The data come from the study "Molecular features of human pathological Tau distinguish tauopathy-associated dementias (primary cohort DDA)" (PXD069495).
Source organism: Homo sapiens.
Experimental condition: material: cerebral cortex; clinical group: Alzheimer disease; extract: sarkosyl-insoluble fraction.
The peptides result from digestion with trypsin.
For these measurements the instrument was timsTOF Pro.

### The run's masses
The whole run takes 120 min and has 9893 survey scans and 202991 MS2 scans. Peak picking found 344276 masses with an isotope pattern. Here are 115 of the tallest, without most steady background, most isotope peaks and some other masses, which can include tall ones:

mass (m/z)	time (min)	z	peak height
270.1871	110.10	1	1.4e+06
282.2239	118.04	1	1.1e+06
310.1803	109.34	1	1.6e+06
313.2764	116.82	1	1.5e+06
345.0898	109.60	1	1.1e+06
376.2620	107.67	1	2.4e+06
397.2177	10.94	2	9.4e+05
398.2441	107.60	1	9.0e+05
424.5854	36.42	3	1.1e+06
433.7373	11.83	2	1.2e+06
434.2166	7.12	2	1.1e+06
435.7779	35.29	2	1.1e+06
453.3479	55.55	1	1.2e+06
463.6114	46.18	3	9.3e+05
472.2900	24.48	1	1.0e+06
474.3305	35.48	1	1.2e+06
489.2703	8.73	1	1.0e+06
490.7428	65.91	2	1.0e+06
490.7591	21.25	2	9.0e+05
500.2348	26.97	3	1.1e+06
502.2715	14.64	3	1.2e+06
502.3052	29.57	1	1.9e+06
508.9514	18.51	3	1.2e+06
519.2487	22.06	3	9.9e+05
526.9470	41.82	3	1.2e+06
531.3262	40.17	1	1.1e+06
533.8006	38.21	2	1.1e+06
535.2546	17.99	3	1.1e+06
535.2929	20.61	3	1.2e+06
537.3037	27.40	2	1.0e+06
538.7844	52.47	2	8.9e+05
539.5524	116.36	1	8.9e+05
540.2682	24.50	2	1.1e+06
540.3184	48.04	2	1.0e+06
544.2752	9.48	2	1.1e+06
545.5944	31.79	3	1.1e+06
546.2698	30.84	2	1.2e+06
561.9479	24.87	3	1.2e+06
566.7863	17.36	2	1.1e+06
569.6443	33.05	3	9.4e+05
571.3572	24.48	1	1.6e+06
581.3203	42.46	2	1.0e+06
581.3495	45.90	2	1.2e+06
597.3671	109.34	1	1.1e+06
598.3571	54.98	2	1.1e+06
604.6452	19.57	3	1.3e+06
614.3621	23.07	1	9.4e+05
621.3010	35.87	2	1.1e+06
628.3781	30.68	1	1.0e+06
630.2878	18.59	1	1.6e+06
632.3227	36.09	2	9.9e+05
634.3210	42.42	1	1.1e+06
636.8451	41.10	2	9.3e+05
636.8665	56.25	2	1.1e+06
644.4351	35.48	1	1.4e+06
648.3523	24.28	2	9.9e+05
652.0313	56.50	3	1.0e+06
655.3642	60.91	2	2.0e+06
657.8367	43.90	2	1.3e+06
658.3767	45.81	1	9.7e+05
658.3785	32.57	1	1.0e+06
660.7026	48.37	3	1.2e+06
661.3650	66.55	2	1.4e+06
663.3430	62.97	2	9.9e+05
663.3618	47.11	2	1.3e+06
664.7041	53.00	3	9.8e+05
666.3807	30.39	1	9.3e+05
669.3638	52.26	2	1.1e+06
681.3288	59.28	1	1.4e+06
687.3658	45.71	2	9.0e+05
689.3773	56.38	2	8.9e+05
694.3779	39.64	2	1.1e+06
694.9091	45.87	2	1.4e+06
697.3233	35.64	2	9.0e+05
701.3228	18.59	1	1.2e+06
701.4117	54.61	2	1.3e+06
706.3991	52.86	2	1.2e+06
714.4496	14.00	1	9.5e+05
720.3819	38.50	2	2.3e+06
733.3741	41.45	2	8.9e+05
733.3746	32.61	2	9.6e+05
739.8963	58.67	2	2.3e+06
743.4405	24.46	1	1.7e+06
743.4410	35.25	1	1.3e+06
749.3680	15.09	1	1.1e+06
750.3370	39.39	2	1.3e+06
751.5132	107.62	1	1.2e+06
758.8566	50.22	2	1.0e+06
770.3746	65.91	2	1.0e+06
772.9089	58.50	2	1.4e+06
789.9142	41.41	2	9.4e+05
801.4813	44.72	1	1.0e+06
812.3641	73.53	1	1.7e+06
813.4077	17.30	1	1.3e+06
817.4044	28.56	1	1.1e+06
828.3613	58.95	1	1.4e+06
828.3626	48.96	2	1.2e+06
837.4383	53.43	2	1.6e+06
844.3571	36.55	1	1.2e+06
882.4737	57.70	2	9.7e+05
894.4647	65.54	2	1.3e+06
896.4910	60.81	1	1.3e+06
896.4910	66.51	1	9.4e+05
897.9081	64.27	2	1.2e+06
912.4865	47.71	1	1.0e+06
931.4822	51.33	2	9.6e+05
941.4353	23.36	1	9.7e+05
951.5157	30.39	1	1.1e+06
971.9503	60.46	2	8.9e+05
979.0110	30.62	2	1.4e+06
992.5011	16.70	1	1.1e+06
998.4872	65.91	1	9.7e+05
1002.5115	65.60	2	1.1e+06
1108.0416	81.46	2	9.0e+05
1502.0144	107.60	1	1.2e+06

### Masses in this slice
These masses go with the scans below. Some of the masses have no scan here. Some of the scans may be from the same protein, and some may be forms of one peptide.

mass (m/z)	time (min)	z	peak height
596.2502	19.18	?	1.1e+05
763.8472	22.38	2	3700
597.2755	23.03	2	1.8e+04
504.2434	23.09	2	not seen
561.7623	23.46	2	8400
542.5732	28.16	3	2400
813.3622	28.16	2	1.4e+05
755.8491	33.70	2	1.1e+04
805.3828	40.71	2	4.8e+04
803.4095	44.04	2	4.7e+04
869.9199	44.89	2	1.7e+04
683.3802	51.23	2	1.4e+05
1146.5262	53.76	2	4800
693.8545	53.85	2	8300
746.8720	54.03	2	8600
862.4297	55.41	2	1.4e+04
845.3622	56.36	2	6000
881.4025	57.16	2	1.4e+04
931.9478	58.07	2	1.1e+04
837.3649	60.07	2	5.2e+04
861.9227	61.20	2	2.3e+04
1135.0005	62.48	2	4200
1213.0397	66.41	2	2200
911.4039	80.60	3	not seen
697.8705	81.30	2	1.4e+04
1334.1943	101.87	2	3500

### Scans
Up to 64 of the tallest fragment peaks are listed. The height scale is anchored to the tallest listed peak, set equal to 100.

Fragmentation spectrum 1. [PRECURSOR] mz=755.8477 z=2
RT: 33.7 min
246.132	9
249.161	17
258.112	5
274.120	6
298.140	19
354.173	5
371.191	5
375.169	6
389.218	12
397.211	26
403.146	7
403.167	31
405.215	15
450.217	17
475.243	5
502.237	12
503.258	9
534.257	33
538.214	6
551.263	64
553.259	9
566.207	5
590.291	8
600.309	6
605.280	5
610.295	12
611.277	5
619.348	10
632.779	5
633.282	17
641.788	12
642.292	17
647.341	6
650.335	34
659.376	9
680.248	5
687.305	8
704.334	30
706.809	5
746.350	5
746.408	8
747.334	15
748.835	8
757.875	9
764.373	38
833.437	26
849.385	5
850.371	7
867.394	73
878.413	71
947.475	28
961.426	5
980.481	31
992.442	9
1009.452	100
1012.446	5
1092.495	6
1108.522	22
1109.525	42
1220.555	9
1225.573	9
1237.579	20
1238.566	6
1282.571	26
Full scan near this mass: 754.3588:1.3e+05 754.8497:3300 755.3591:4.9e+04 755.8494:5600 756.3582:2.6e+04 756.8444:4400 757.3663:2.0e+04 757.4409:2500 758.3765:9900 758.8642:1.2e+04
Proposed peptide: VEC[Propionamide]VMNNVTC[Propionamide]TR (confidence 0.99)
Source protein: Fatty acid-binding protein 5 (FABP5, Q01469)
Ion assignments: 450.217 = y3+ +C[Propionamide]TR, 551.263 = y4+ +T, 650.335 = y5+ +V, 764.373 = y6+ +N, 878.413 = y7+ +N, 1009.452 = y8+ +M, 1108.522 = y9+ +V, 1282.571 = y10+ +C[Propionamide], 641.788 = y10++, 403.167 = b3+ +VEC[Propionamide], 502.237 = b4+ +V, 633.282 = b5+ +M, 746.350 = y6-H2O+, 992.442 = y8-NH3+, 632.779 = y10-H2O++, 375.169 = a3+, 605.280 = a5+, 747.334 = parent-NH3++, 274.120 = int. C[Propionamide]V, 642.292 = y10++ isotope

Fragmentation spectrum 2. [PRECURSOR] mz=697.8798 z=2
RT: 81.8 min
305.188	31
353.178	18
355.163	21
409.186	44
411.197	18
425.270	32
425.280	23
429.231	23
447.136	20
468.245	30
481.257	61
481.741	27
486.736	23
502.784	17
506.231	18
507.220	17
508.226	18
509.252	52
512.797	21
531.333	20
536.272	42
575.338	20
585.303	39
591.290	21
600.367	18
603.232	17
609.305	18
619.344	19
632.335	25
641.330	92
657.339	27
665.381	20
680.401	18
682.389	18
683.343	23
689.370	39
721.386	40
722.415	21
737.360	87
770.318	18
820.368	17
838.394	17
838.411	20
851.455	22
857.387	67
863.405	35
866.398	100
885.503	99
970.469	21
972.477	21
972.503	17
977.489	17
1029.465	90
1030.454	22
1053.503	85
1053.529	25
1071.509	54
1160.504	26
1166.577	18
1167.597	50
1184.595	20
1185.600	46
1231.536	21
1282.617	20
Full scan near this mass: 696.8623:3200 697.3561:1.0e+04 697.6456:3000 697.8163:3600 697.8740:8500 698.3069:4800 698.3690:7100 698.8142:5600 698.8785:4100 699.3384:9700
Proposed peptide: IPLTIC[Propionamide]FPEYK (confidence 0.99)
Source protein: Guanine nucleotide-binding protein G(z) subunit alpha (GNAZ, P19086)
Ion assignments: 536.272 = y4+, 683.343 = y5+ +F, 857.387 = y6+ +C[Propionamide], 970.469 = y7+ +I, 1071.509 = y8+ +T, 1184.595 = y9+ +L, 641.330 = y10++ +P, 425.280 = b4+, 1053.503 = y8-H2O+, 1166.577 = y9-H2O+, 1167.597 = y9-NH3+, 632.335 = y10-H2O++, 689.370 = parent-NH3++

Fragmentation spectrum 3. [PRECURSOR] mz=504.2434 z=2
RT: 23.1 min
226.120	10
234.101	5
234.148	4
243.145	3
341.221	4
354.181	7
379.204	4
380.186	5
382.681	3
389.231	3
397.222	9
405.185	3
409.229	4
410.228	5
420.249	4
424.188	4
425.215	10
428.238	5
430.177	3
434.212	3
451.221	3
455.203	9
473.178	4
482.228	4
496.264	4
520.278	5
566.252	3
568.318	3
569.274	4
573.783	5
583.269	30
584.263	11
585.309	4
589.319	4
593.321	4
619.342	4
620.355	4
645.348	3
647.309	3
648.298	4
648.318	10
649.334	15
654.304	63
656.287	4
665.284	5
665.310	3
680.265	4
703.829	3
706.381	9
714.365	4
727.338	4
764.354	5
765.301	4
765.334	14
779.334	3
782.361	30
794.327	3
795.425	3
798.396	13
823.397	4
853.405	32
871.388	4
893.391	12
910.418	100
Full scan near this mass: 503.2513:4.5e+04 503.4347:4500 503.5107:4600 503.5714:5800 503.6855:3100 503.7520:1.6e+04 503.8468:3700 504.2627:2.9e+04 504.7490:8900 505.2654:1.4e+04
Proposed peptide: PGAQAC[Propionamide]FSR (confidence 0.99)
Source protein: Guanine nucleotide-binding protein G(z) subunit alpha (GNAZ, P19086)
Ion assignments: 583.269 = y4+, 654.304 = y5+ +A, 782.361 = y6+ +Q, 853.405 = y7+ +A, 910.418 = y8+ +G, 226.120 = b3+ +PGA, 354.181 = b4+ +Q, 425.215 = b5+ +A, 764.354 = y6-H2O+, 765.334 = y6-NH3+, 382.681 = y6-H2O++, 893.391 = y8-NH3+, 397.222 = a5+

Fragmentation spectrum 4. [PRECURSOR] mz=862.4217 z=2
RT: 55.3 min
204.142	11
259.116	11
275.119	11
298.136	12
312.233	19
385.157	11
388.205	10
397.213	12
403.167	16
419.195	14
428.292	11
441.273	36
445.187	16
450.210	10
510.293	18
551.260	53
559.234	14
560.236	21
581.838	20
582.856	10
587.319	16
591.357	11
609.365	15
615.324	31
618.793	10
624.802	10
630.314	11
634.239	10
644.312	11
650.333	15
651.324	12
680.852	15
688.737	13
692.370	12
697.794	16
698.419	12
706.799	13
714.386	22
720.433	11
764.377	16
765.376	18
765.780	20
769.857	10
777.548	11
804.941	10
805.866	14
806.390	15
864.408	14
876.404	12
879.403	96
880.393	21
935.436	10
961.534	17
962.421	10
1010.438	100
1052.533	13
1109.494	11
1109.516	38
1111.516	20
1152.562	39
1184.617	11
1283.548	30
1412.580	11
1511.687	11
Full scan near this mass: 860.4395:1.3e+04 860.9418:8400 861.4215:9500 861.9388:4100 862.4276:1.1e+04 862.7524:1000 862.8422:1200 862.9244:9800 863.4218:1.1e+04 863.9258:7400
Relative to scan 1, the neutral mass is about 213.15 Da heavier. Recurring here: scan 1's y3+, y4+, y5+ and y6+.
Proposed peptide: LVVEC[Propionamide]VMN[Deamidated]NVTC[Propionamide]TR (confidence 0.95)
Source protein: Fatty acid-binding protein 5 (FABP5, Q01469)
Ion assignments: 450.210 = y3+ +C[Propionamide]TR, 551.260 = y4+ +T, 650.333 = y5+ +V, 764.377 = y6+ +N, 879.403 = y7+ +N[Deamidated], 1010.438 = y8+ +M, 1109.516 = y9+ +V, 1283.548 = y10+ +C[Propionamide], 1412.580 = y11+ +E, 706.799 = y11++, 1511.687 = y12+ +V, 805.866 = y13++ +V, 312.233 = b3+ +LVV, 441.273 = b4+ +E, 615.324 = b5+ +C[Propionamide], 714.386 = b6+ +V, 697.794 = y11-H2O++, 587.319 = a5+, 385.157 = int. VEC[Propionamide]-H2O, 403.167 = int. VEC[Propionamide]

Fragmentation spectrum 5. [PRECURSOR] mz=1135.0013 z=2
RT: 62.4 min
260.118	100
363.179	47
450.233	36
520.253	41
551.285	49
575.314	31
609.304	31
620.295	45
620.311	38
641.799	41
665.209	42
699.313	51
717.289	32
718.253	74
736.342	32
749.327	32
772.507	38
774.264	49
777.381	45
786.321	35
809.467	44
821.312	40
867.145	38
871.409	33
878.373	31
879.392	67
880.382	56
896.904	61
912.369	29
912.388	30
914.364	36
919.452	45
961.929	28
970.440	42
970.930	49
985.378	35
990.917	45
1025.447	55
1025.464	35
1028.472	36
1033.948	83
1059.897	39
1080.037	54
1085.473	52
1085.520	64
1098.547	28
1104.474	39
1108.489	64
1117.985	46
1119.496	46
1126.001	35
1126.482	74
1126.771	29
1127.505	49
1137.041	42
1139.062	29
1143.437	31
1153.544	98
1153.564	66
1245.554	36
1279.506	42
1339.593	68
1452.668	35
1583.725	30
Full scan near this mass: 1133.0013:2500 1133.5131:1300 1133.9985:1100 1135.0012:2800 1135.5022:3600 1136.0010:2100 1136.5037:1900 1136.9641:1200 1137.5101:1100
Proposed peptide: TTQFSC[Trioxidation]TLGEKFEETTADGR (confidence 0.80)
Source protein: Fatty acid-binding protein 5 (FABP5, Q01469), if the peptide is right
Ion assignments: 620.295 = y6+, 749.327 = y7+ +E, 878.373 = y8+ +E, 1025.447 = y9+ +F, 1153.544 = y10+ +K, 641.799 = y11++ +E, 1339.593 = y12+ +G, 1452.668 = y13+ +L, 777.381 = y14++ +T, 1033.948 = y18++, 961.929 = b17++, 912.369 = b8-H2O+, 1126.001 = parent-H2O++, 1126.482 = parent-NH3++

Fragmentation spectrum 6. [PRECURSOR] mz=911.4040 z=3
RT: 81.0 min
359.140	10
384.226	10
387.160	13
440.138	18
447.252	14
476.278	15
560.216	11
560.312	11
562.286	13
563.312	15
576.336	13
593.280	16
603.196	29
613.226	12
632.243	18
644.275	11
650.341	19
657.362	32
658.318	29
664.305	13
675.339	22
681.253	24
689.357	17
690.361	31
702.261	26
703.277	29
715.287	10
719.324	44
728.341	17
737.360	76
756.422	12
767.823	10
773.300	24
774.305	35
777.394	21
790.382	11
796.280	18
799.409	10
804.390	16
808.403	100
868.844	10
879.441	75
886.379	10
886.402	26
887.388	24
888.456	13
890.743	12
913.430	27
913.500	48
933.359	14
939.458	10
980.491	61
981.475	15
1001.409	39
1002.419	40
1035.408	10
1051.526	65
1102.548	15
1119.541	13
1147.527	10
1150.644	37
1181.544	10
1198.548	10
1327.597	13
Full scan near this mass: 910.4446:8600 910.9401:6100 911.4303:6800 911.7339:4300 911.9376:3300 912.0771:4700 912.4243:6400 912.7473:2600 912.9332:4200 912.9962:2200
Proposed peptide: no peptide assigned

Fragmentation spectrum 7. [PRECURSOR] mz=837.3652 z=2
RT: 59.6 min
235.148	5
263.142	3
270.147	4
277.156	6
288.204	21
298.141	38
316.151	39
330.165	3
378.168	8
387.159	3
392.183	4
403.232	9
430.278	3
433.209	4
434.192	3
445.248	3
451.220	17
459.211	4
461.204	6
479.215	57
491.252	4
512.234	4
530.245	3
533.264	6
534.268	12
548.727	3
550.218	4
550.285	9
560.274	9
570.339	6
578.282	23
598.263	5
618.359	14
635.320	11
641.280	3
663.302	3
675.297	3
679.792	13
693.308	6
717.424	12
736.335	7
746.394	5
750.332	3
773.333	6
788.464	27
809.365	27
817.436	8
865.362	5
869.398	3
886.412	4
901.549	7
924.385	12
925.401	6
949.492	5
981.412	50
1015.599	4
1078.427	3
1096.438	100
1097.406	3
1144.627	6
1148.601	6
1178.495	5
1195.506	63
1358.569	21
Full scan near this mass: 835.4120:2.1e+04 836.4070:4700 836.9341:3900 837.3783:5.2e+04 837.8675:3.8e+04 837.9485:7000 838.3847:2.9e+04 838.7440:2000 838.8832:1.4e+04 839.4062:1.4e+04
Proposed peptide: DSLYVDGDC[Propionamide]TMDIR (confidence 0.99)
Source protein: Profilin-2 (PFN2, P35080)
Ion assignments: 288.204 = y2+ +IR, 403.232 = y3+ +D, 534.268 = y4+ +M, 635.320 = y5+ +T, 809.365 = y6+ +C[Propionamide], 924.385 = y7+ +D, 981.412 = y8+ +G, 1096.438 = y9+ +D, 548.727 = y9++, 1195.506 = y10+ +V, 598.263 = y10++, 1358.569 = y11+ +Y, 679.792 = y11++, 736.335 = y12++ +L, 316.151 = b3+ +DSL, 479.215 = b4+ +Y, 578.282 = b5+ +V, 693.308 = b6+ +D, 750.332 = b7+ +G, 865.362 = b8+ +D, 1078.427 = y9-H2O+, 1178.495 = y10-NH3+, 298.141 = b3-H2O+, 461.204 = b4-H2O+, 560.274 = b5-H2O+, 675.297 = b6-H2O+, 451.220 = a4+, 550.285 = a5+, 263.142 = int. YV, 277.156 = int. LY, 378.168 = int. YVD, 491.252 = int. LYVD
Likely also present: TVEEAENIAVTSGVVR/2 at m/z 837.44, with 330.165 = b3+, 430.278 = y4+, 459.211 = b4+, 530.245 = b5+, 618.359 = y6+, 717.424 = y7+, 773.333 = b7+, 788.464 = y8+, 886.412 = b8+, 901.549 = y9+

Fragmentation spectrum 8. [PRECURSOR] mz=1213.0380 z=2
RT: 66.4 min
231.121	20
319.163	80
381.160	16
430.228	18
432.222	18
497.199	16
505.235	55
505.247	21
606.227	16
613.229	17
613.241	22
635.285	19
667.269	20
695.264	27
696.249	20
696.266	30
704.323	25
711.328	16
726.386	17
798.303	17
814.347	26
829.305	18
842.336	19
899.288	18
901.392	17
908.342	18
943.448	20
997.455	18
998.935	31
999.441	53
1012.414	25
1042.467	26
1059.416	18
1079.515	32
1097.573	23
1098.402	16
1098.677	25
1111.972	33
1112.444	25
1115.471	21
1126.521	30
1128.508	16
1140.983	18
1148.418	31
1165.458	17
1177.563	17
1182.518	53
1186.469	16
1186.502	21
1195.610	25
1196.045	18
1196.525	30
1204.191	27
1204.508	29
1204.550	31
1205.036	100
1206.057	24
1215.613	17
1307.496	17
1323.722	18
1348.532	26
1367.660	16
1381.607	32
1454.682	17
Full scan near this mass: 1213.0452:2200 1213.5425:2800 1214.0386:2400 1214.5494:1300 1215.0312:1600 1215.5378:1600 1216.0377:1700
Proposed peptide: TQTVC[Trioxidation]NFTDGALVQHQEWDGK (confidence 0.40)
Source protein: Fatty acid-binding protein 5 (FABP5, Q01469) (or a close relative), if the peptide is right
Ion assignments: 319.163 = y3+ +DGK, 505.235 = y4+ +W, 1126.521 = y9+, 1367.660 = y12+ +GAL, 430.228 = b4+, 695.264 = b6+ +C[Trioxidation]N, 842.336 = b7+ +F, 1186.469 = b11+, 1098.402 = b10-NH3+, 1381.607 = b13-NH3+, 667.269 = a6+, 1204.508 = parent-NH3++

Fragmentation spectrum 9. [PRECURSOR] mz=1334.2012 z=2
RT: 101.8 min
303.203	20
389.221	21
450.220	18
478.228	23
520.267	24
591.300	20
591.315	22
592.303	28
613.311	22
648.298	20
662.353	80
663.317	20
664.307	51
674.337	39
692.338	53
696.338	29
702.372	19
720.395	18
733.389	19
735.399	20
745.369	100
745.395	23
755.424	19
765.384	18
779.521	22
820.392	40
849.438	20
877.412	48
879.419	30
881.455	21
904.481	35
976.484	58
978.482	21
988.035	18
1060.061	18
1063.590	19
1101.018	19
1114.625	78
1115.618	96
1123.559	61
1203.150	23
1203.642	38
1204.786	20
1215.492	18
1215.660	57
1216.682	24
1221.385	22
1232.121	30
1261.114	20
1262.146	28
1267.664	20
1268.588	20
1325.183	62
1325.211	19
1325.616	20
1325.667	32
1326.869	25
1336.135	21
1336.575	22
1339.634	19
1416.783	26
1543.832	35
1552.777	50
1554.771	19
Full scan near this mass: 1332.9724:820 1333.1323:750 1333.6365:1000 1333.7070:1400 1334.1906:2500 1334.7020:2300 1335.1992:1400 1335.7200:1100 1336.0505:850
Proposed peptide: YVWAATAGGVFQSITPIEIDMIVGK at M+1 (confidence 0.90)
Source protein: Profilin-2 (PFN2, P35080)
Ion assignments: 303.203 = y3+ +VGK, 662.353 = y6+ +DMI, 904.481 = y8+ +EI, 1114.625 = y10+ +PI, 1215.660 = y11+ +T, 1543.832 = y14+ +QSI, 988.035 = y19++, 591.300 = b5+, 692.338 = b6+ +T, 820.392 = b8+ +AG, 877.412 = b9+ +G, 976.484 = b10+ +V, 1123.559 = b11+ +F, 1552.777 = b15+, 674.337 = b6-H2O+, 745.369 = b7-H2O+, 1325.183 = parent-NH3++, 592.303 = b5+ isotope

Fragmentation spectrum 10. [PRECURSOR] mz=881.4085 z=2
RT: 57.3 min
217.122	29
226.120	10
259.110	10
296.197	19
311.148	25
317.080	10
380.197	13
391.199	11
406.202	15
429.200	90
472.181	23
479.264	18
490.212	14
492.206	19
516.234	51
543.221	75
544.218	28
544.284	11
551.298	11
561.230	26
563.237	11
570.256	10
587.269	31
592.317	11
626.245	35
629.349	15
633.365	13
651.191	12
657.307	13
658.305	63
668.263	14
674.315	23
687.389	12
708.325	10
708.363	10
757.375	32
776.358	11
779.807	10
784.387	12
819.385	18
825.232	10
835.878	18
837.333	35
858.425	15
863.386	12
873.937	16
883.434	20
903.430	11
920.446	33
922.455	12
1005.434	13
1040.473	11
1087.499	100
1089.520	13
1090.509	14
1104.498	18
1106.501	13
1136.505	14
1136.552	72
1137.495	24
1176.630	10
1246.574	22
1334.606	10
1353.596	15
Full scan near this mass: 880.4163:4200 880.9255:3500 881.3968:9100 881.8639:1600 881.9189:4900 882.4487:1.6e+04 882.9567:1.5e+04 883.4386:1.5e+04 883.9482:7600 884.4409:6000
Proposed peptide: YFEADPPGQVAASPDPT (confidence 0.90)
Source protein: 5-hydroxymethyl-dUMP N-hydrolase (DNPH1, O43598)
Ion assignments: 217.122 = y2+ +PT, 429.200 = y4+ +PD, 516.234 = y5+ +S, 587.269 = y6+ +A, 658.305 = y7+ +A, 757.375 = y8+ +V, 1136.552 = y12+, 626.245 = b5+, 1005.434 = b9+, 1104.498 = b10+ +V, 1246.574 = b12+ +AA, 380.197 = int. PPGQ, 479.264 = int. PPGQV

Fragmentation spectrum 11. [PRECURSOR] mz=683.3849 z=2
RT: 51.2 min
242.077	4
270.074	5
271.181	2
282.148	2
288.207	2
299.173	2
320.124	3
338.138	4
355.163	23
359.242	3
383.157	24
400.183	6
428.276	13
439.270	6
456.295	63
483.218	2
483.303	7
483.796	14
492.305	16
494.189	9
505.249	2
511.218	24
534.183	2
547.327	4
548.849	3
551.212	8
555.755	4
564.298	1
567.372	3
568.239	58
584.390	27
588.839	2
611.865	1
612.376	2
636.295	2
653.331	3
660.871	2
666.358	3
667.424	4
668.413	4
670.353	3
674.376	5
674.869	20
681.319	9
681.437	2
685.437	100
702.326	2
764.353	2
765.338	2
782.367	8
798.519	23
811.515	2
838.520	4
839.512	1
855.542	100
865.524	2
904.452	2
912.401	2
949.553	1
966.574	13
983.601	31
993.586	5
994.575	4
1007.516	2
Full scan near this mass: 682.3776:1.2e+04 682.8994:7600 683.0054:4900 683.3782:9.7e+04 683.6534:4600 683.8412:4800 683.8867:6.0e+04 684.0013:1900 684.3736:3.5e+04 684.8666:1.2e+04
Proposed peptide: not identified

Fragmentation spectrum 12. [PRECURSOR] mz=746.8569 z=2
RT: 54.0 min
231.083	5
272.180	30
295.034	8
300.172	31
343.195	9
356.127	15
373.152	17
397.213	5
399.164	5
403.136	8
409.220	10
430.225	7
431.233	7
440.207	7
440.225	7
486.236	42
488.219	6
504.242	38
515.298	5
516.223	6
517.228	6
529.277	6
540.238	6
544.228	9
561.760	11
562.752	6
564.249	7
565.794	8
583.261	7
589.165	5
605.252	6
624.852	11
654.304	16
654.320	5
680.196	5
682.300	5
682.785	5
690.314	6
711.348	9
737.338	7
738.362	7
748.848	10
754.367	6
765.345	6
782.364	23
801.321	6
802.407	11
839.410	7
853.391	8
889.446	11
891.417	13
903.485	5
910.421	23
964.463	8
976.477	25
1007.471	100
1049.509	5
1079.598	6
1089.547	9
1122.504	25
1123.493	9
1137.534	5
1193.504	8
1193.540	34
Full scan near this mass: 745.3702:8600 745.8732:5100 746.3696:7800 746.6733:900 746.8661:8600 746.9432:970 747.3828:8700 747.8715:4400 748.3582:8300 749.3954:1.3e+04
Relative to scan 3, this peptide measures about 485.23 Da heavier. Shared peaks include scan 3's y5+, y6+ and y8+. Shifted by that mass: that scan's b3+ to 711.348 (b7+ here), b4+ to 839.410 (b8+ here).
Proposed peptide: LWADPGAQAC[Propionamide]FSR (confidence 0.99)
Source protein: Guanine nucleotide-binding protein G(z) subunit alpha (GNAZ, P19086)
Ion assignments: 409.220 = y3+ +FSR, 654.304 = y5+ +AC[Propionamide], 782.364 = y6+ +Q, 910.421 = y8+ +GA, 1007.471 = y9+ +P, 504.242 = y9++, 1122.504 = y10+ +D, 561.760 = y10++, 1193.540 = y11+ +A, 690.314 = y12++ +W, 300.172 = b2+ +LW, 486.236 = b4+ +AD, 711.348 = b7+ +PGA, 839.410 = b8+ +Q, 272.180 = a2+, 373.152 = int. WAD

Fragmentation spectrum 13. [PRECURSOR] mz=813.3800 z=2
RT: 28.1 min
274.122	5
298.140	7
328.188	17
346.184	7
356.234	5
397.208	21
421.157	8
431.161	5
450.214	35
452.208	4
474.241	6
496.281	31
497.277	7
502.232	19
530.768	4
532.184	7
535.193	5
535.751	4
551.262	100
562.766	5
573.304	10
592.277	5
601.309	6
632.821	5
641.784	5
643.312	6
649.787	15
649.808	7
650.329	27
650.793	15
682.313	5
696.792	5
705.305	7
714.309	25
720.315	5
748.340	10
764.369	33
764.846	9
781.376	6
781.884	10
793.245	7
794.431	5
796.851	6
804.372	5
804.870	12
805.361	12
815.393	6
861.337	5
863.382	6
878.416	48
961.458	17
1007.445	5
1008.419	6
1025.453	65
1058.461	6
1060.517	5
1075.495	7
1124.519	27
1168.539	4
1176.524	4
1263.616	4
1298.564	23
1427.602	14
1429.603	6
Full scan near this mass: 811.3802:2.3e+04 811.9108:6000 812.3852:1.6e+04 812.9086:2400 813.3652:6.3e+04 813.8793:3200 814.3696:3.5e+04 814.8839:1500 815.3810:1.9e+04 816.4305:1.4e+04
Compared with scan 1, the neutral mass is about 115.06 Da heavier. Shared peaks include scan 1's y3+, y4+, y5+, y6+ and y7+. Moved by the same mass: scan 1's b5+ to 748.340 (b6+ here), y8+ to 1124.519 (y9+ here).
Proposed peptide: VVEC[Propionamide]VM[Oxidation]NNVTC[Propionamide]TR (confidence 0.99)
Source protein: Fatty acid-binding protein 5 (FABP5, Q01469)
Ion assignments: 450.214 = y3+ +C[Propionamide]TR, 551.262 = y4+ +T, 650.329 = y5+ +V, 764.369 = y6+ +N, 878.416 = y7+ +N, 1025.453 = y8+ +M[Oxidation], 1124.519 = y9+ +V, 562.766 = y9++, 1298.564 = y10+ +C[Propionamide], 649.787 = y10++, 1427.602 = y11+ +E, 714.309 = y11++, 328.188 = b3+ +VVE, 502.232 = b4+ +C[Propionamide], 601.309 = b5+ +V, 748.340 = b6+ +M[Oxidation], 1075.495 = b9+ +NNV, 961.458 = y8-CH4SO+, 1007.445 = y8-H2O+, 1008.419 = y8-NH3+, 1060.517 = y9-CH4SO+, 530.768 = y9-CH4SO++, 682.313 = y11-CH4SO++, 705.305 = y11-H2O++, 1058.461 = b9-NH3+, 474.241 = a4+, 573.304 = a5+, 781.376 = parent-CH4SO++, 804.372 = parent-H2O++, 804.870 = parent-NH3++, 274.122 = int. C[Propionamide]V, 421.157 = int. C[Propionamide]VM[Oxidation], 781.884 = parent-CH4SO++ isotope

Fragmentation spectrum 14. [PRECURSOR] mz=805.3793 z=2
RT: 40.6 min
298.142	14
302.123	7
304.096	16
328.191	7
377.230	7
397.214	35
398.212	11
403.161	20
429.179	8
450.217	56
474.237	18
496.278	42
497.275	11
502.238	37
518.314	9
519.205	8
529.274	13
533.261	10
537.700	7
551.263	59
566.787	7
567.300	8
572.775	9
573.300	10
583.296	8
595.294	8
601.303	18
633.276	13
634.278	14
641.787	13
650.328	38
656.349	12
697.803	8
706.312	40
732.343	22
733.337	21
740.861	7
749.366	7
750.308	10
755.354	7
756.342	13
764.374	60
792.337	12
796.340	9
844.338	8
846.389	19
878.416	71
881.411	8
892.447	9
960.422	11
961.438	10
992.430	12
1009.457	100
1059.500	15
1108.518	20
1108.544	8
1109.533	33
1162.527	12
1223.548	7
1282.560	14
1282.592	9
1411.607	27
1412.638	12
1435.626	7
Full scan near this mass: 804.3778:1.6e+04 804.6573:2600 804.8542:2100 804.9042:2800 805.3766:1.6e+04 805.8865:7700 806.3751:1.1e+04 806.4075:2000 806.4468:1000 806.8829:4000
Relative to scan 13, the neutral mass is about 16.00 Da lighter. Recurring here: scan 13's b3+, b4+, b5+, y3+, y4+, y5+, y6+ and y7+. Moved by the same mass: that scan's b6+ to 732.343, b9+ to 1059.500, y8+ to 1009.457, y9+ to 1108.518, y10+ to 1282.560.
Proposed peptide: VVEC[Propionamide]VMNNVTC[Propionamide]TR (confidence 0.99)
Source protein: Fatty acid-binding protein 5 (FABP5, Q01469)
Ion assignments: 450.217 = y3+ +C[Propionamide]TR, 551.263 = y4+ +T, 650.328 = y5+ +V, 764.374 = y6+ +N, 878.416 = y7+ +N, 1009.457 = y8+ +M, 1108.518 = y9+ +V, 1282.560 = y10+ +C[Propionamide], 641.787 = y10++, 1411.607 = y11+ +E, 706.312 = y11++, 328.191 = b3+ +VVE, 502.238 = b4+ +C[Propionamide], 601.303 = b5+ +V, 732.343 = b6+ +M, 846.389 = b7+ +N, 960.422 = b8+ +N, 1059.500 = b9+ +V, 1435.626 = b12+ +TC[Propionamide]T, 992.430 = y8-NH3+, 633.276 = y10-NH3++, 697.803 = y11-NH3++, 583.296 = b5-H2O+, 474.237 = a4+, 304.096 = int. EC[Propionamide], 519.205 = int. C[Propionamide]VMN

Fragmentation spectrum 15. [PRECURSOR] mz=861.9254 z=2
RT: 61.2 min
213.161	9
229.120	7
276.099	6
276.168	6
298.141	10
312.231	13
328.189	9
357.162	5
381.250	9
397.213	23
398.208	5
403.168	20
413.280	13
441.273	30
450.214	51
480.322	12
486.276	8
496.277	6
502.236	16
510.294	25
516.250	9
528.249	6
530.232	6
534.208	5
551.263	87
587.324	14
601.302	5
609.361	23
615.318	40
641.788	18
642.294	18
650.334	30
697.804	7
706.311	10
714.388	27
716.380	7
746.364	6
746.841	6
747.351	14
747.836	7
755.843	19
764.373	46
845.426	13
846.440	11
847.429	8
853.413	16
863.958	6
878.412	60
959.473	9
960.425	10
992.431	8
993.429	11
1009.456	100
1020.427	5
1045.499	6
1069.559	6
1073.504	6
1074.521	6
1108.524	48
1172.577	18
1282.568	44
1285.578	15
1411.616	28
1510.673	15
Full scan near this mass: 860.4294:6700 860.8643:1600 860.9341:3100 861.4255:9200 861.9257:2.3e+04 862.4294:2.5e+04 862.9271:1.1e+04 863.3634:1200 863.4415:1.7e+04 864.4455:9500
Relative to scan 4, the neutral mass is about 0.99 Da lighter. Shared peaks include that scan's b3+, b4+, b5+, b6+, y3+, y4+, y5+ and y6+. Shifted by that mass: that scan's y7+ to 878.412, y8+ to 1009.456, y9+ to 1108.524, y10+ to 1282.568, y11+ to 1411.616.
Proposed peptide: LVVEC[Propionamide]VMNNVTC[Propionamide]TR (confidence 0.99)
Source protein: Fatty acid-binding protein 5 (FABP5, Q01469)
Ion assignments: 276.168 = y2+ +TR, 450.214 = y3+ +C[Propionamide], 551.263 = y4+ +T, 650.334 = y5+ +V, 764.373 = y6+ +N, 878.412 = y7+ +N, 1009.456 = y8+ +M, 1108.524 = y9+ +V, 1282.568 = y10+ +C[Propionamide], 641.788 = y10++, 1411.616 = y11+ +E, 706.311 = y11++, 1510.673 = y12+ +V, 755.843 = y12++, 213.161 = b2+ +LV, 312.231 = b3+ +V, 441.273 = b4+ +E, 615.318 = b5+ +C[Propionamide], 714.388 = b6+ +V, 845.426 = b7+ +M, 959.473 = b8+ +N, 1073.504 = b9+ +N, 1172.577 = b10+ +V, 746.364 = y6-H2O+, 747.351 = y6-NH3+, 992.431 = y8-NH3+, 697.804 = y11-NH3++, 746.841 = y12-H2O++, 413.280 = a4+, 587.324 = a5+, 853.413 = parent-NH3++, 229.120 = int. VE, 276.099 = int. TC[Propionamide], 328.189 = int. VVE, 403.168 = int. VEC[Propionamide], 502.236 = int. VVEC[Propionamide], 534.208 = int. EC[Propionamide]VM, 642.294 = y10++ isotope

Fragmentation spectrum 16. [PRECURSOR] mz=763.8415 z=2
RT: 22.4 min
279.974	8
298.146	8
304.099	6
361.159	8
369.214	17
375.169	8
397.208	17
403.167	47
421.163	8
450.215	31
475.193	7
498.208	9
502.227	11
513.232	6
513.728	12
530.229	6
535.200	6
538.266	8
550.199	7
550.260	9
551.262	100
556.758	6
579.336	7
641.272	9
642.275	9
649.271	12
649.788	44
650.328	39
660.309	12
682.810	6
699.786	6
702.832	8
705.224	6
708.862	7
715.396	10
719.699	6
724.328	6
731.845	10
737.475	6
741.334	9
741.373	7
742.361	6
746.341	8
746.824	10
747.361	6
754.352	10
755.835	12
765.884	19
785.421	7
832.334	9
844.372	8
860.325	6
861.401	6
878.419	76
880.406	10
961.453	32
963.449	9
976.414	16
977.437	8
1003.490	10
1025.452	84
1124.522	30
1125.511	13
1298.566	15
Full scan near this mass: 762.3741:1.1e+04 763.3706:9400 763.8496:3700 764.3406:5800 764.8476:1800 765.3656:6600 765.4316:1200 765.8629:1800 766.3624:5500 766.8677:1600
Compared with scan 1, the neutral mass is about 15.99 Da heavier. Recurring here: that scan's b3+, y3+, y4+, y5+ and y7+. Shifted by that mass, divided by the ion's charge: scan 1's b5+ to 649.271, y8+ to 1025.452, y9+ to 1124.522, y10+ to 1298.566, y10++ to 649.788.
Proposed peptide: VEC[Propionamide]VM[Oxidation]NNVTC[Propionamide]TR (confidence 0.99)
Source protein: Fatty acid-binding protein 5 (FABP5, Q01469)
Ion assignments: 450.215 = y3+ +C[Propionamide]TR, 551.262 = y4+ +T, 650.328 = y5+ +V, 878.419 = y7+ +NN, 1025.452 = y8+ +M[Oxidation], 513.232 = y8++, 1124.522 = y9+ +V, 1298.566 = y10+ +C[Propionamide], 649.788 = y10++, 403.167 = b3+ +VEC[Propionamide], 649.271 = b5+ +VM[Oxidation], 961.453 = y8-CH4SO+, 641.272 = y10-NH3++, 860.325 = b7-NH3+, 375.169 = a3+, 731.845 = parent-CH4SO++, 304.099 = int. EC[Propionamide], 535.200 = int. C[Propionamide]VM[Oxidation]N, 550.199 = int. EC[Propionamide]VM[Oxidation]

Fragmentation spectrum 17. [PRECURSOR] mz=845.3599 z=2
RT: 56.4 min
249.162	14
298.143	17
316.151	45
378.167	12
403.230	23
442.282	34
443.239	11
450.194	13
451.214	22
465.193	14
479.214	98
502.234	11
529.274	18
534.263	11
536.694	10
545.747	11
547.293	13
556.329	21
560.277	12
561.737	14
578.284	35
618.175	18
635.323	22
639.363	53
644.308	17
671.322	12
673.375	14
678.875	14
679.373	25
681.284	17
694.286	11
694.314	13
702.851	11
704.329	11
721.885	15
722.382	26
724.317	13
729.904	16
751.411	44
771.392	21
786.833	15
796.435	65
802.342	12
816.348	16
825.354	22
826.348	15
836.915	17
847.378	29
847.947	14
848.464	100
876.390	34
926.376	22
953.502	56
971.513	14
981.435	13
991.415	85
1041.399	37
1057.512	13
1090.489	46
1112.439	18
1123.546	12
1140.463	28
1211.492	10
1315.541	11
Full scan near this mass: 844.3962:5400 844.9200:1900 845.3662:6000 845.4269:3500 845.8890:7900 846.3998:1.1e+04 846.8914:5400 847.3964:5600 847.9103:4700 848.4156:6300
Against scan 7, the neutral mass is about 15.99 Da heavier. Recurring here: that scan's b3+, b4+, b5+ and y3+. Shifted by that mass: scan 7's y6+ to 825.354, y9+ to 1112.439, y10+ to 1211.492.
Proposed peptide: DSLYVDGDC[Propionamide]TM[Oxidation]DIR (confidence 0.90)
Source protein: Profilin-2 (PFN2, P35080)
Ion assignments: 403.230 = y3+ +DIR, 825.354 = y6+ +C[Propionamide]TM[Oxidation], 1112.439 = y9+ +DGD, 1211.492 = y10+ +V, 316.151 = b3+ +DSL, 479.214 = b4+ +Y, 578.284 = b5+ +V, 1140.463 = b10+, 876.390 = y7-CH4SO+, 298.143 = b3-H2O+, 560.277 = b5-H2O+, 378.167 = int. YVD

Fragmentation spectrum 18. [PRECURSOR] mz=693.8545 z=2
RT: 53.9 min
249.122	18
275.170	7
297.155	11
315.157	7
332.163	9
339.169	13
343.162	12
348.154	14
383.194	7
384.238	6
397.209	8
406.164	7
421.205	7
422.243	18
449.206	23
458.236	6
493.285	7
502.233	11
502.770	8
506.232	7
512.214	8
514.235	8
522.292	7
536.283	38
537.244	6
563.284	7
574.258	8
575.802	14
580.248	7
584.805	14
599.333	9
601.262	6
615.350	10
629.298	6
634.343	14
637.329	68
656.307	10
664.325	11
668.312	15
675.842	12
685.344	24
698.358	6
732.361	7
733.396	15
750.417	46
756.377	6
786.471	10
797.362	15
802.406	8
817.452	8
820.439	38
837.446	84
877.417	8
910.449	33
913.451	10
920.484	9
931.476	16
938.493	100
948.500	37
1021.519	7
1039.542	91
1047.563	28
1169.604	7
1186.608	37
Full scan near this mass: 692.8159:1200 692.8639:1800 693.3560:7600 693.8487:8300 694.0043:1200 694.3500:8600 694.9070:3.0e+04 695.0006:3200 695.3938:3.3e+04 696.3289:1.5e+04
Proposed peptide: AEFTTSLTNFQK (confidence 0.99)
Source protein: Syntaxin-7 (STX7, O15400)
Ion assignments: 275.170 = y2+ +QK, 422.243 = y3+ +F, 536.283 = y4+ +N, 637.329 = y5+ +T, 750.417 = y6+ +L, 837.446 = y7+ +S, 938.493 = y8+ +T, 1039.542 = y9+ +T, 1186.608 = y10+ +F, 348.154 = b3+ +AEF, 449.206 = b4+ +T, 733.396 = y6-NH3+, 920.484 = y8-H2O+, 1021.519 = y9-H2O+, 584.805 = y10-H2O++, 732.361 = b7-H2O+, 421.205 = a4+, 685.344 = parent-NH3++, 249.122 = int. FT

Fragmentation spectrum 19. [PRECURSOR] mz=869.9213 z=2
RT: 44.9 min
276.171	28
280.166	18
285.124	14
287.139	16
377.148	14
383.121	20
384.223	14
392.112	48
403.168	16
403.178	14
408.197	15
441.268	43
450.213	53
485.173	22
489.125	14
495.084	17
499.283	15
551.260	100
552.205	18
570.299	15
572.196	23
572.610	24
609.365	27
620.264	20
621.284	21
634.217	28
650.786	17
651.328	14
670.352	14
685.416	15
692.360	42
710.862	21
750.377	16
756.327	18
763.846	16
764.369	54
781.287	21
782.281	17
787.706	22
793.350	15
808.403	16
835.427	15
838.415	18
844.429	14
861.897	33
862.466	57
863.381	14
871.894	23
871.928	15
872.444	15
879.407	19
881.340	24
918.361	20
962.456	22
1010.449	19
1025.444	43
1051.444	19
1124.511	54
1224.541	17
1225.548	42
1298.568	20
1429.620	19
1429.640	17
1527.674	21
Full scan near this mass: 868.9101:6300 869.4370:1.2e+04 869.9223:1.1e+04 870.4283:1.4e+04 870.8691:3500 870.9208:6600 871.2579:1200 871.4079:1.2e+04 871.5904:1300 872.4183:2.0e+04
Against scan 15, this peptide measures about 15.99 Da heavier. Shared peaks include that scan's b4+, y2+, y3+, y4+ and y6+. Moved by the same mass, divided by the ion's charge: that scan's y8+ to 1025.444, y9+ to 1124.511, y10+ to 1298.568, y12++ to 763.846.
Proposed peptide: LVVEC[Propionamide]VM[Oxidation]NNVTC[Propionamide]TR (confidence 0.99)
Source protein: Fatty acid-binding protein 5 (FABP5, Q01469)
Ion assignments: 276.171 = y2+ +TR, 450.213 = y3+ +C[Propionamide], 551.260 = y4+ +T, 764.369 = y6+ +NV, 1025.444 = y8+ +M[Oxidation]N, 1124.511 = y9+ +V, 1298.568 = y10+ +C[Propionamide], 763.846 = y12++ +VE, 441.268 = b4+, 377.148 = int. TC[Propionamide]T

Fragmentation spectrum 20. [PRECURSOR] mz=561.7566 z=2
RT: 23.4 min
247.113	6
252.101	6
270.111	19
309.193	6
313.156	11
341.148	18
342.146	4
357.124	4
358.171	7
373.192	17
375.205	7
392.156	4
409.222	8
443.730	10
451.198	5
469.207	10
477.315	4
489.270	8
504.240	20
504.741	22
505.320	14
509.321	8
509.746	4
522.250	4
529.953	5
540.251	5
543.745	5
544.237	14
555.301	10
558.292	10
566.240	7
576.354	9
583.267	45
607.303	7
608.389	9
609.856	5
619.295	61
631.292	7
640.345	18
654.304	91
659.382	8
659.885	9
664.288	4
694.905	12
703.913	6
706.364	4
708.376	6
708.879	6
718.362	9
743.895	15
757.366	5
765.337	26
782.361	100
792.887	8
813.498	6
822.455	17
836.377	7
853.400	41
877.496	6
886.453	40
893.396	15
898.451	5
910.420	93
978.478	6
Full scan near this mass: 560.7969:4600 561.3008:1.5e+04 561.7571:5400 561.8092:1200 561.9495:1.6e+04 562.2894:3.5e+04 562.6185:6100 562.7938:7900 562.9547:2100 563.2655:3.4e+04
Compared with scan 3, this peptide measures about 115.03 Da heavier. The peaks in common include scan 3's y4+, y5+, y6+, y7+ and y8+. Shifted by that mass: that scan's b3+ to 341.148 (b4+ here), b4+ to 469.207 (b5+ here), b5+ to 540.251 (b6+ here).
Proposed peptide: DPGAQAC[Propionamide]FSR (confidence 0.99)
Source protein: Guanine nucleotide-binding protein G(z) subunit alpha (GNAZ, P19086)
Ion assignments: 409.222 = y3+ +FSR, 583.267 = y4+ +C[Propionamide], 654.304 = y5+ +A, 782.361 = y6+ +Q, 853.400 = y7+ +A, 910.420 = y8+ +G, 504.240 = y9++ +P, 270.111 = b3+ +DPG, 341.148 = b4+ +A, 469.207 = b5+ +Q, 540.251 = b6+ +A, 566.240 = y4-NH3+, 765.337 = y6-NH3+, 836.377 = y7-NH3+, 893.396 = y8-NH3+, 252.101 = b3-H2O+, 451.198 = b5-H2O+, 504.741 = y9++ isotope

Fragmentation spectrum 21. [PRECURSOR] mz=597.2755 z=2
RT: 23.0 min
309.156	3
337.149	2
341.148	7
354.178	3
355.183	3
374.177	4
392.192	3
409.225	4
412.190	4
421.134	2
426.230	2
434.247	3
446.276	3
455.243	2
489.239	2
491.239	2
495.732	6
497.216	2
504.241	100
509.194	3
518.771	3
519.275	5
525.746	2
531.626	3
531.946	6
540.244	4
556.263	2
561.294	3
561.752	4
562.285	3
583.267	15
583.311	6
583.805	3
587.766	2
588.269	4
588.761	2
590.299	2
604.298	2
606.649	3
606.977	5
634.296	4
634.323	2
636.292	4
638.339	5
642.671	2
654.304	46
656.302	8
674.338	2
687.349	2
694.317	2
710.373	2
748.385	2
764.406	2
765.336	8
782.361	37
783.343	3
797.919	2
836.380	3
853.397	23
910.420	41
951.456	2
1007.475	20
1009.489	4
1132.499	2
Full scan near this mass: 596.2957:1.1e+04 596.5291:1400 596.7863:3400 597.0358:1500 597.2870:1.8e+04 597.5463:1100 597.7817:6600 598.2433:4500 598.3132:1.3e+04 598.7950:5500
Relative to scan 20, this peptide measures about 71.04 Da heavier. The peaks in common include scan 20's y3+, y4+, y5+, y6+, y7+, y8+ and y9++. Shifted by that mass: that scan's b3+ to 341.148 (b4+ here), b4+ to 412.190 (b5+ here), b5+ to 540.244 (b6+ here).
Proposed peptide: ADPGAQAC[Propionamide]FSR (confidence 0.99)
Source protein: Guanine nucleotide-binding protein G(z) subunit alpha (GNAZ, P19086)
Ion assignments: 409.225 = y3+ +FSR, 583.267 = y4+ +C[Propionamide], 654.304 = y5+ +A, 782.361 = y6+ +Q, 853.397 = y7+ +A, 910.420 = y8+ +G, 1007.475 = y9+ +P, 504.241 = y9++, 561.752 = y10++ +D, 341.148 = b4+, 412.190 = b5+ +A, 540.244 = b6+ +Q, 392.192 = y3-NH3+, 636.292 = y5-H2O+, 765.336 = y6-NH3+, 836.380 = y7-NH3+, 495.732 = y9-NH3++, 588.269 = parent-H2O++, 588.761 = parent-NH3++, 354.178 = int. PGAQ

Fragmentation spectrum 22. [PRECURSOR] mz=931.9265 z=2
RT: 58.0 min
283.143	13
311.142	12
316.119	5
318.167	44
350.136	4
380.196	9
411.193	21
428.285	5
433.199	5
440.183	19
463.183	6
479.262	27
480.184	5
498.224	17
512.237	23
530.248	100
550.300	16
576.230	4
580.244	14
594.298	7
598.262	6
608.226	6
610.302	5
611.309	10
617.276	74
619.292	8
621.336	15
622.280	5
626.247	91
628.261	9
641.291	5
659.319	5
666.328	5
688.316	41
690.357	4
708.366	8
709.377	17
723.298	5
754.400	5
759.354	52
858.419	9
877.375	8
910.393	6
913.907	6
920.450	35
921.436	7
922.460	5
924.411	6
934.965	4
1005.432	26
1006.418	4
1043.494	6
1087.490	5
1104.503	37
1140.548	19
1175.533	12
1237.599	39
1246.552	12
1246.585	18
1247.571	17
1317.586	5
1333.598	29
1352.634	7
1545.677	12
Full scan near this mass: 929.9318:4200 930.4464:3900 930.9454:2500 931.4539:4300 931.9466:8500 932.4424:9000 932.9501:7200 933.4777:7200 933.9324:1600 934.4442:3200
Against scan 10, the neutral mass is about 101.04 Da heavier. Recurring here: scan 10's b5+, b9+, b10+ and b12+. Moved by the same mass: scan 10's y4+ to 530.248 (y5+ here), y5+ to 617.276 (y6+ here), y6+ to 688.316 (y7+ here), y7+ to 759.354 (y8+ here), y8+ to 858.419 (y9+ here).
Proposed peptide: YFEADPPGQVAASPDPTT (confidence 0.99)
Source protein: 5-hydroxymethyl-dUMP N-hydrolase (DNPH1, O43598)
Ion assignments: 318.167 = y3+ +PTT, 433.199 = y4+ +D, 530.248 = y5+ +P, 617.276 = y6+ +S, 688.316 = y7+ +A, 759.354 = y8+ +A, 858.419 = y9+ +V, 1043.494 = y11+ +GQ, 1140.548 = y12+ +P, 1237.599 = y13+ +P, 1352.634 = y14+ +D, 311.142 = b2+ +YF, 440.183 = b3+ +E, 626.247 = b5+ +AD, 723.298 = b6+ +P, 877.375 = b8+ +PG, 1005.432 = b9+ +Q, 1104.503 = b10+ +V, 1175.533 = b11+ +A, 1246.585 = b12+ +A, 1333.598 = b13+ +S, 1545.677 = b15+ +PD, 512.237 = y5-H2O+, 608.226 = b5-H2O+, 1087.490 = b10-NH3+, 283.143 = a2+, 380.196 = int. PPGQ, 463.183 = int. FEAD, 479.262 = int. PPGQV, 550.300 = int. PPGQVA

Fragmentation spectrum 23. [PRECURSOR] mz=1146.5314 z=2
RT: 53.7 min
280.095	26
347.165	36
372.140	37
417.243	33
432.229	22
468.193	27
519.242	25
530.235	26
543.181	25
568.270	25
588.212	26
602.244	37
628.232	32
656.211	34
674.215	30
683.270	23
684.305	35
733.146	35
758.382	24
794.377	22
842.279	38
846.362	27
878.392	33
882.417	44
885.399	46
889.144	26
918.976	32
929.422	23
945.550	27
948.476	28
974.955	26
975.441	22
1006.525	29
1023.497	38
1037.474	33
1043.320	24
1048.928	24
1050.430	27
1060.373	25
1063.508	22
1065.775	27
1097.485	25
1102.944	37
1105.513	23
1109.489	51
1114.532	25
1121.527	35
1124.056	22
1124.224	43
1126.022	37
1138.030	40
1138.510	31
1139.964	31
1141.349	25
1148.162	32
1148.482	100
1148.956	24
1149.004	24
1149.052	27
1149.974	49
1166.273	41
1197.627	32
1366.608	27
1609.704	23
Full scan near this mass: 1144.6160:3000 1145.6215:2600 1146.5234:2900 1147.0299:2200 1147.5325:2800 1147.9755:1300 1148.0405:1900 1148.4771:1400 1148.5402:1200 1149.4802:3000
Proposed peptide: TTQFSC[Propionamide]TLGEKFEETTADGR (confidence 0.60)
Source protein: Fatty acid-binding protein 5 (FABP5, Q01469), if the peptide is right
Ion assignments: 347.165 = y3+ +DGR, 519.242 = y5+ +TA, 878.392 = y8+ +EET, 568.270 = y10-H2O++, 929.422 = b16-NH3++, 1138.030 = parent-NH3++

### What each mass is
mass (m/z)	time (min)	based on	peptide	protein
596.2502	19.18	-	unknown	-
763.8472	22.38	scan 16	VEC[Propionamide]VM[Oxidation]NNVTC[Propionamide]TR	FABP5
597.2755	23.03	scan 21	ADPGAQAC[Propionamide]FSR	GNAZ
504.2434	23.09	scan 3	PGAQAC[Propionamide]FSR	GNAZ
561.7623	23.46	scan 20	DPGAQAC[Propionamide]FSR	GNAZ
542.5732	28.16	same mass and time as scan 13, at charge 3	VVEC[Propionamide]VM[Oxidation]NNVTC[Propionamide]TR	FABP5
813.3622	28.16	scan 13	VVEC[Propionamide]VM[Oxidation]NNVTC[Propionamide]TR	FABP5
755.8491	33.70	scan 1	VEC[Propionamide]VMNNVTC[Propionamide]TR	FABP5
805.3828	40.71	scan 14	VVEC[Propionamide]VMNNVTC[Propionamide]TR	FABP5
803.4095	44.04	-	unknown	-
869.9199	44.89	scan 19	LVVEC[Propionamide]VM[Oxidation]NNVTC[Propionamide]TR	FABP5
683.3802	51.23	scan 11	unknown	-
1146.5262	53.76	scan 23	TTQFSC[Propionamide]TLGEKFEETTADGR (uncertain)	FABP5, if the peptide is right
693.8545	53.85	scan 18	AEFTTSLTNFQK	STX7
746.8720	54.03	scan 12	LWADPGAQAC[Propionamide]FSR	GNAZ
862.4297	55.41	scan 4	LVVEC[Propionamide]VMN[Deamidated]NVTC[Propionamide]TR	FABP5
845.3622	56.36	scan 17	DSLYVDGDC[Propionamide]TM[Oxidation]DIR	PFN2
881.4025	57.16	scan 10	YFEADPPGQVAASPDPT	DNPH1
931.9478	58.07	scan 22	YFEADPPGQVAASPDPTT	DNPH1
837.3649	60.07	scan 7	DSLYVDGDC[Propionamide]TMDIR	PFN2
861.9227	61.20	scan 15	LVVEC[Propionamide]VMNNVTC[Propionamide]TR	FABP5
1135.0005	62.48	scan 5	TTQFSC[Trioxidation]TLGEKFEETTADGR (uncertain)	FABP5, if the peptide is right
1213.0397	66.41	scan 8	TQTVC[Trioxidation]NFTDGALVQHQEWDGK (only a guess)	FABP5 (or a close relative), if the peptide is right
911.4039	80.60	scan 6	unknown	-
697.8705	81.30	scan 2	IPLTIC[Propionamide]FPEYK	GNAZ
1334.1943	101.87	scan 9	YVWAATAGGVFQSITPIEIDMIVGK at M+1	PFN2

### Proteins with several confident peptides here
- Scans 1, 4, 13, 14, 15, 16 and 19: 3 peptides of Fatty acid-binding protein 5 (FABP5, Q01469). These scans cover residues 116-129 of its 135 residues. Scans 5, 8 and 23 may belong here too.
- Scans 2, 3, 12, 20 and 21: 5 peptides of Guanine nucleotide-binding protein G(z) subunit alpha (GNAZ, P19086). These scans cover residues 131-143 and 282-292 of its 355 residues.
- Scans 7, 9 and 17: 2 peptides of Profilin-2 (PFN2, P35080). These scans cover residues 30-54 and 76-89 of its 140 residues.
- Scans 10 and 22: 2 peptides of 5-hydroxymethyl-dUMP N-hydrolase (DNPH1, O43598). These scans cover residues 157-174 of its 174 residues.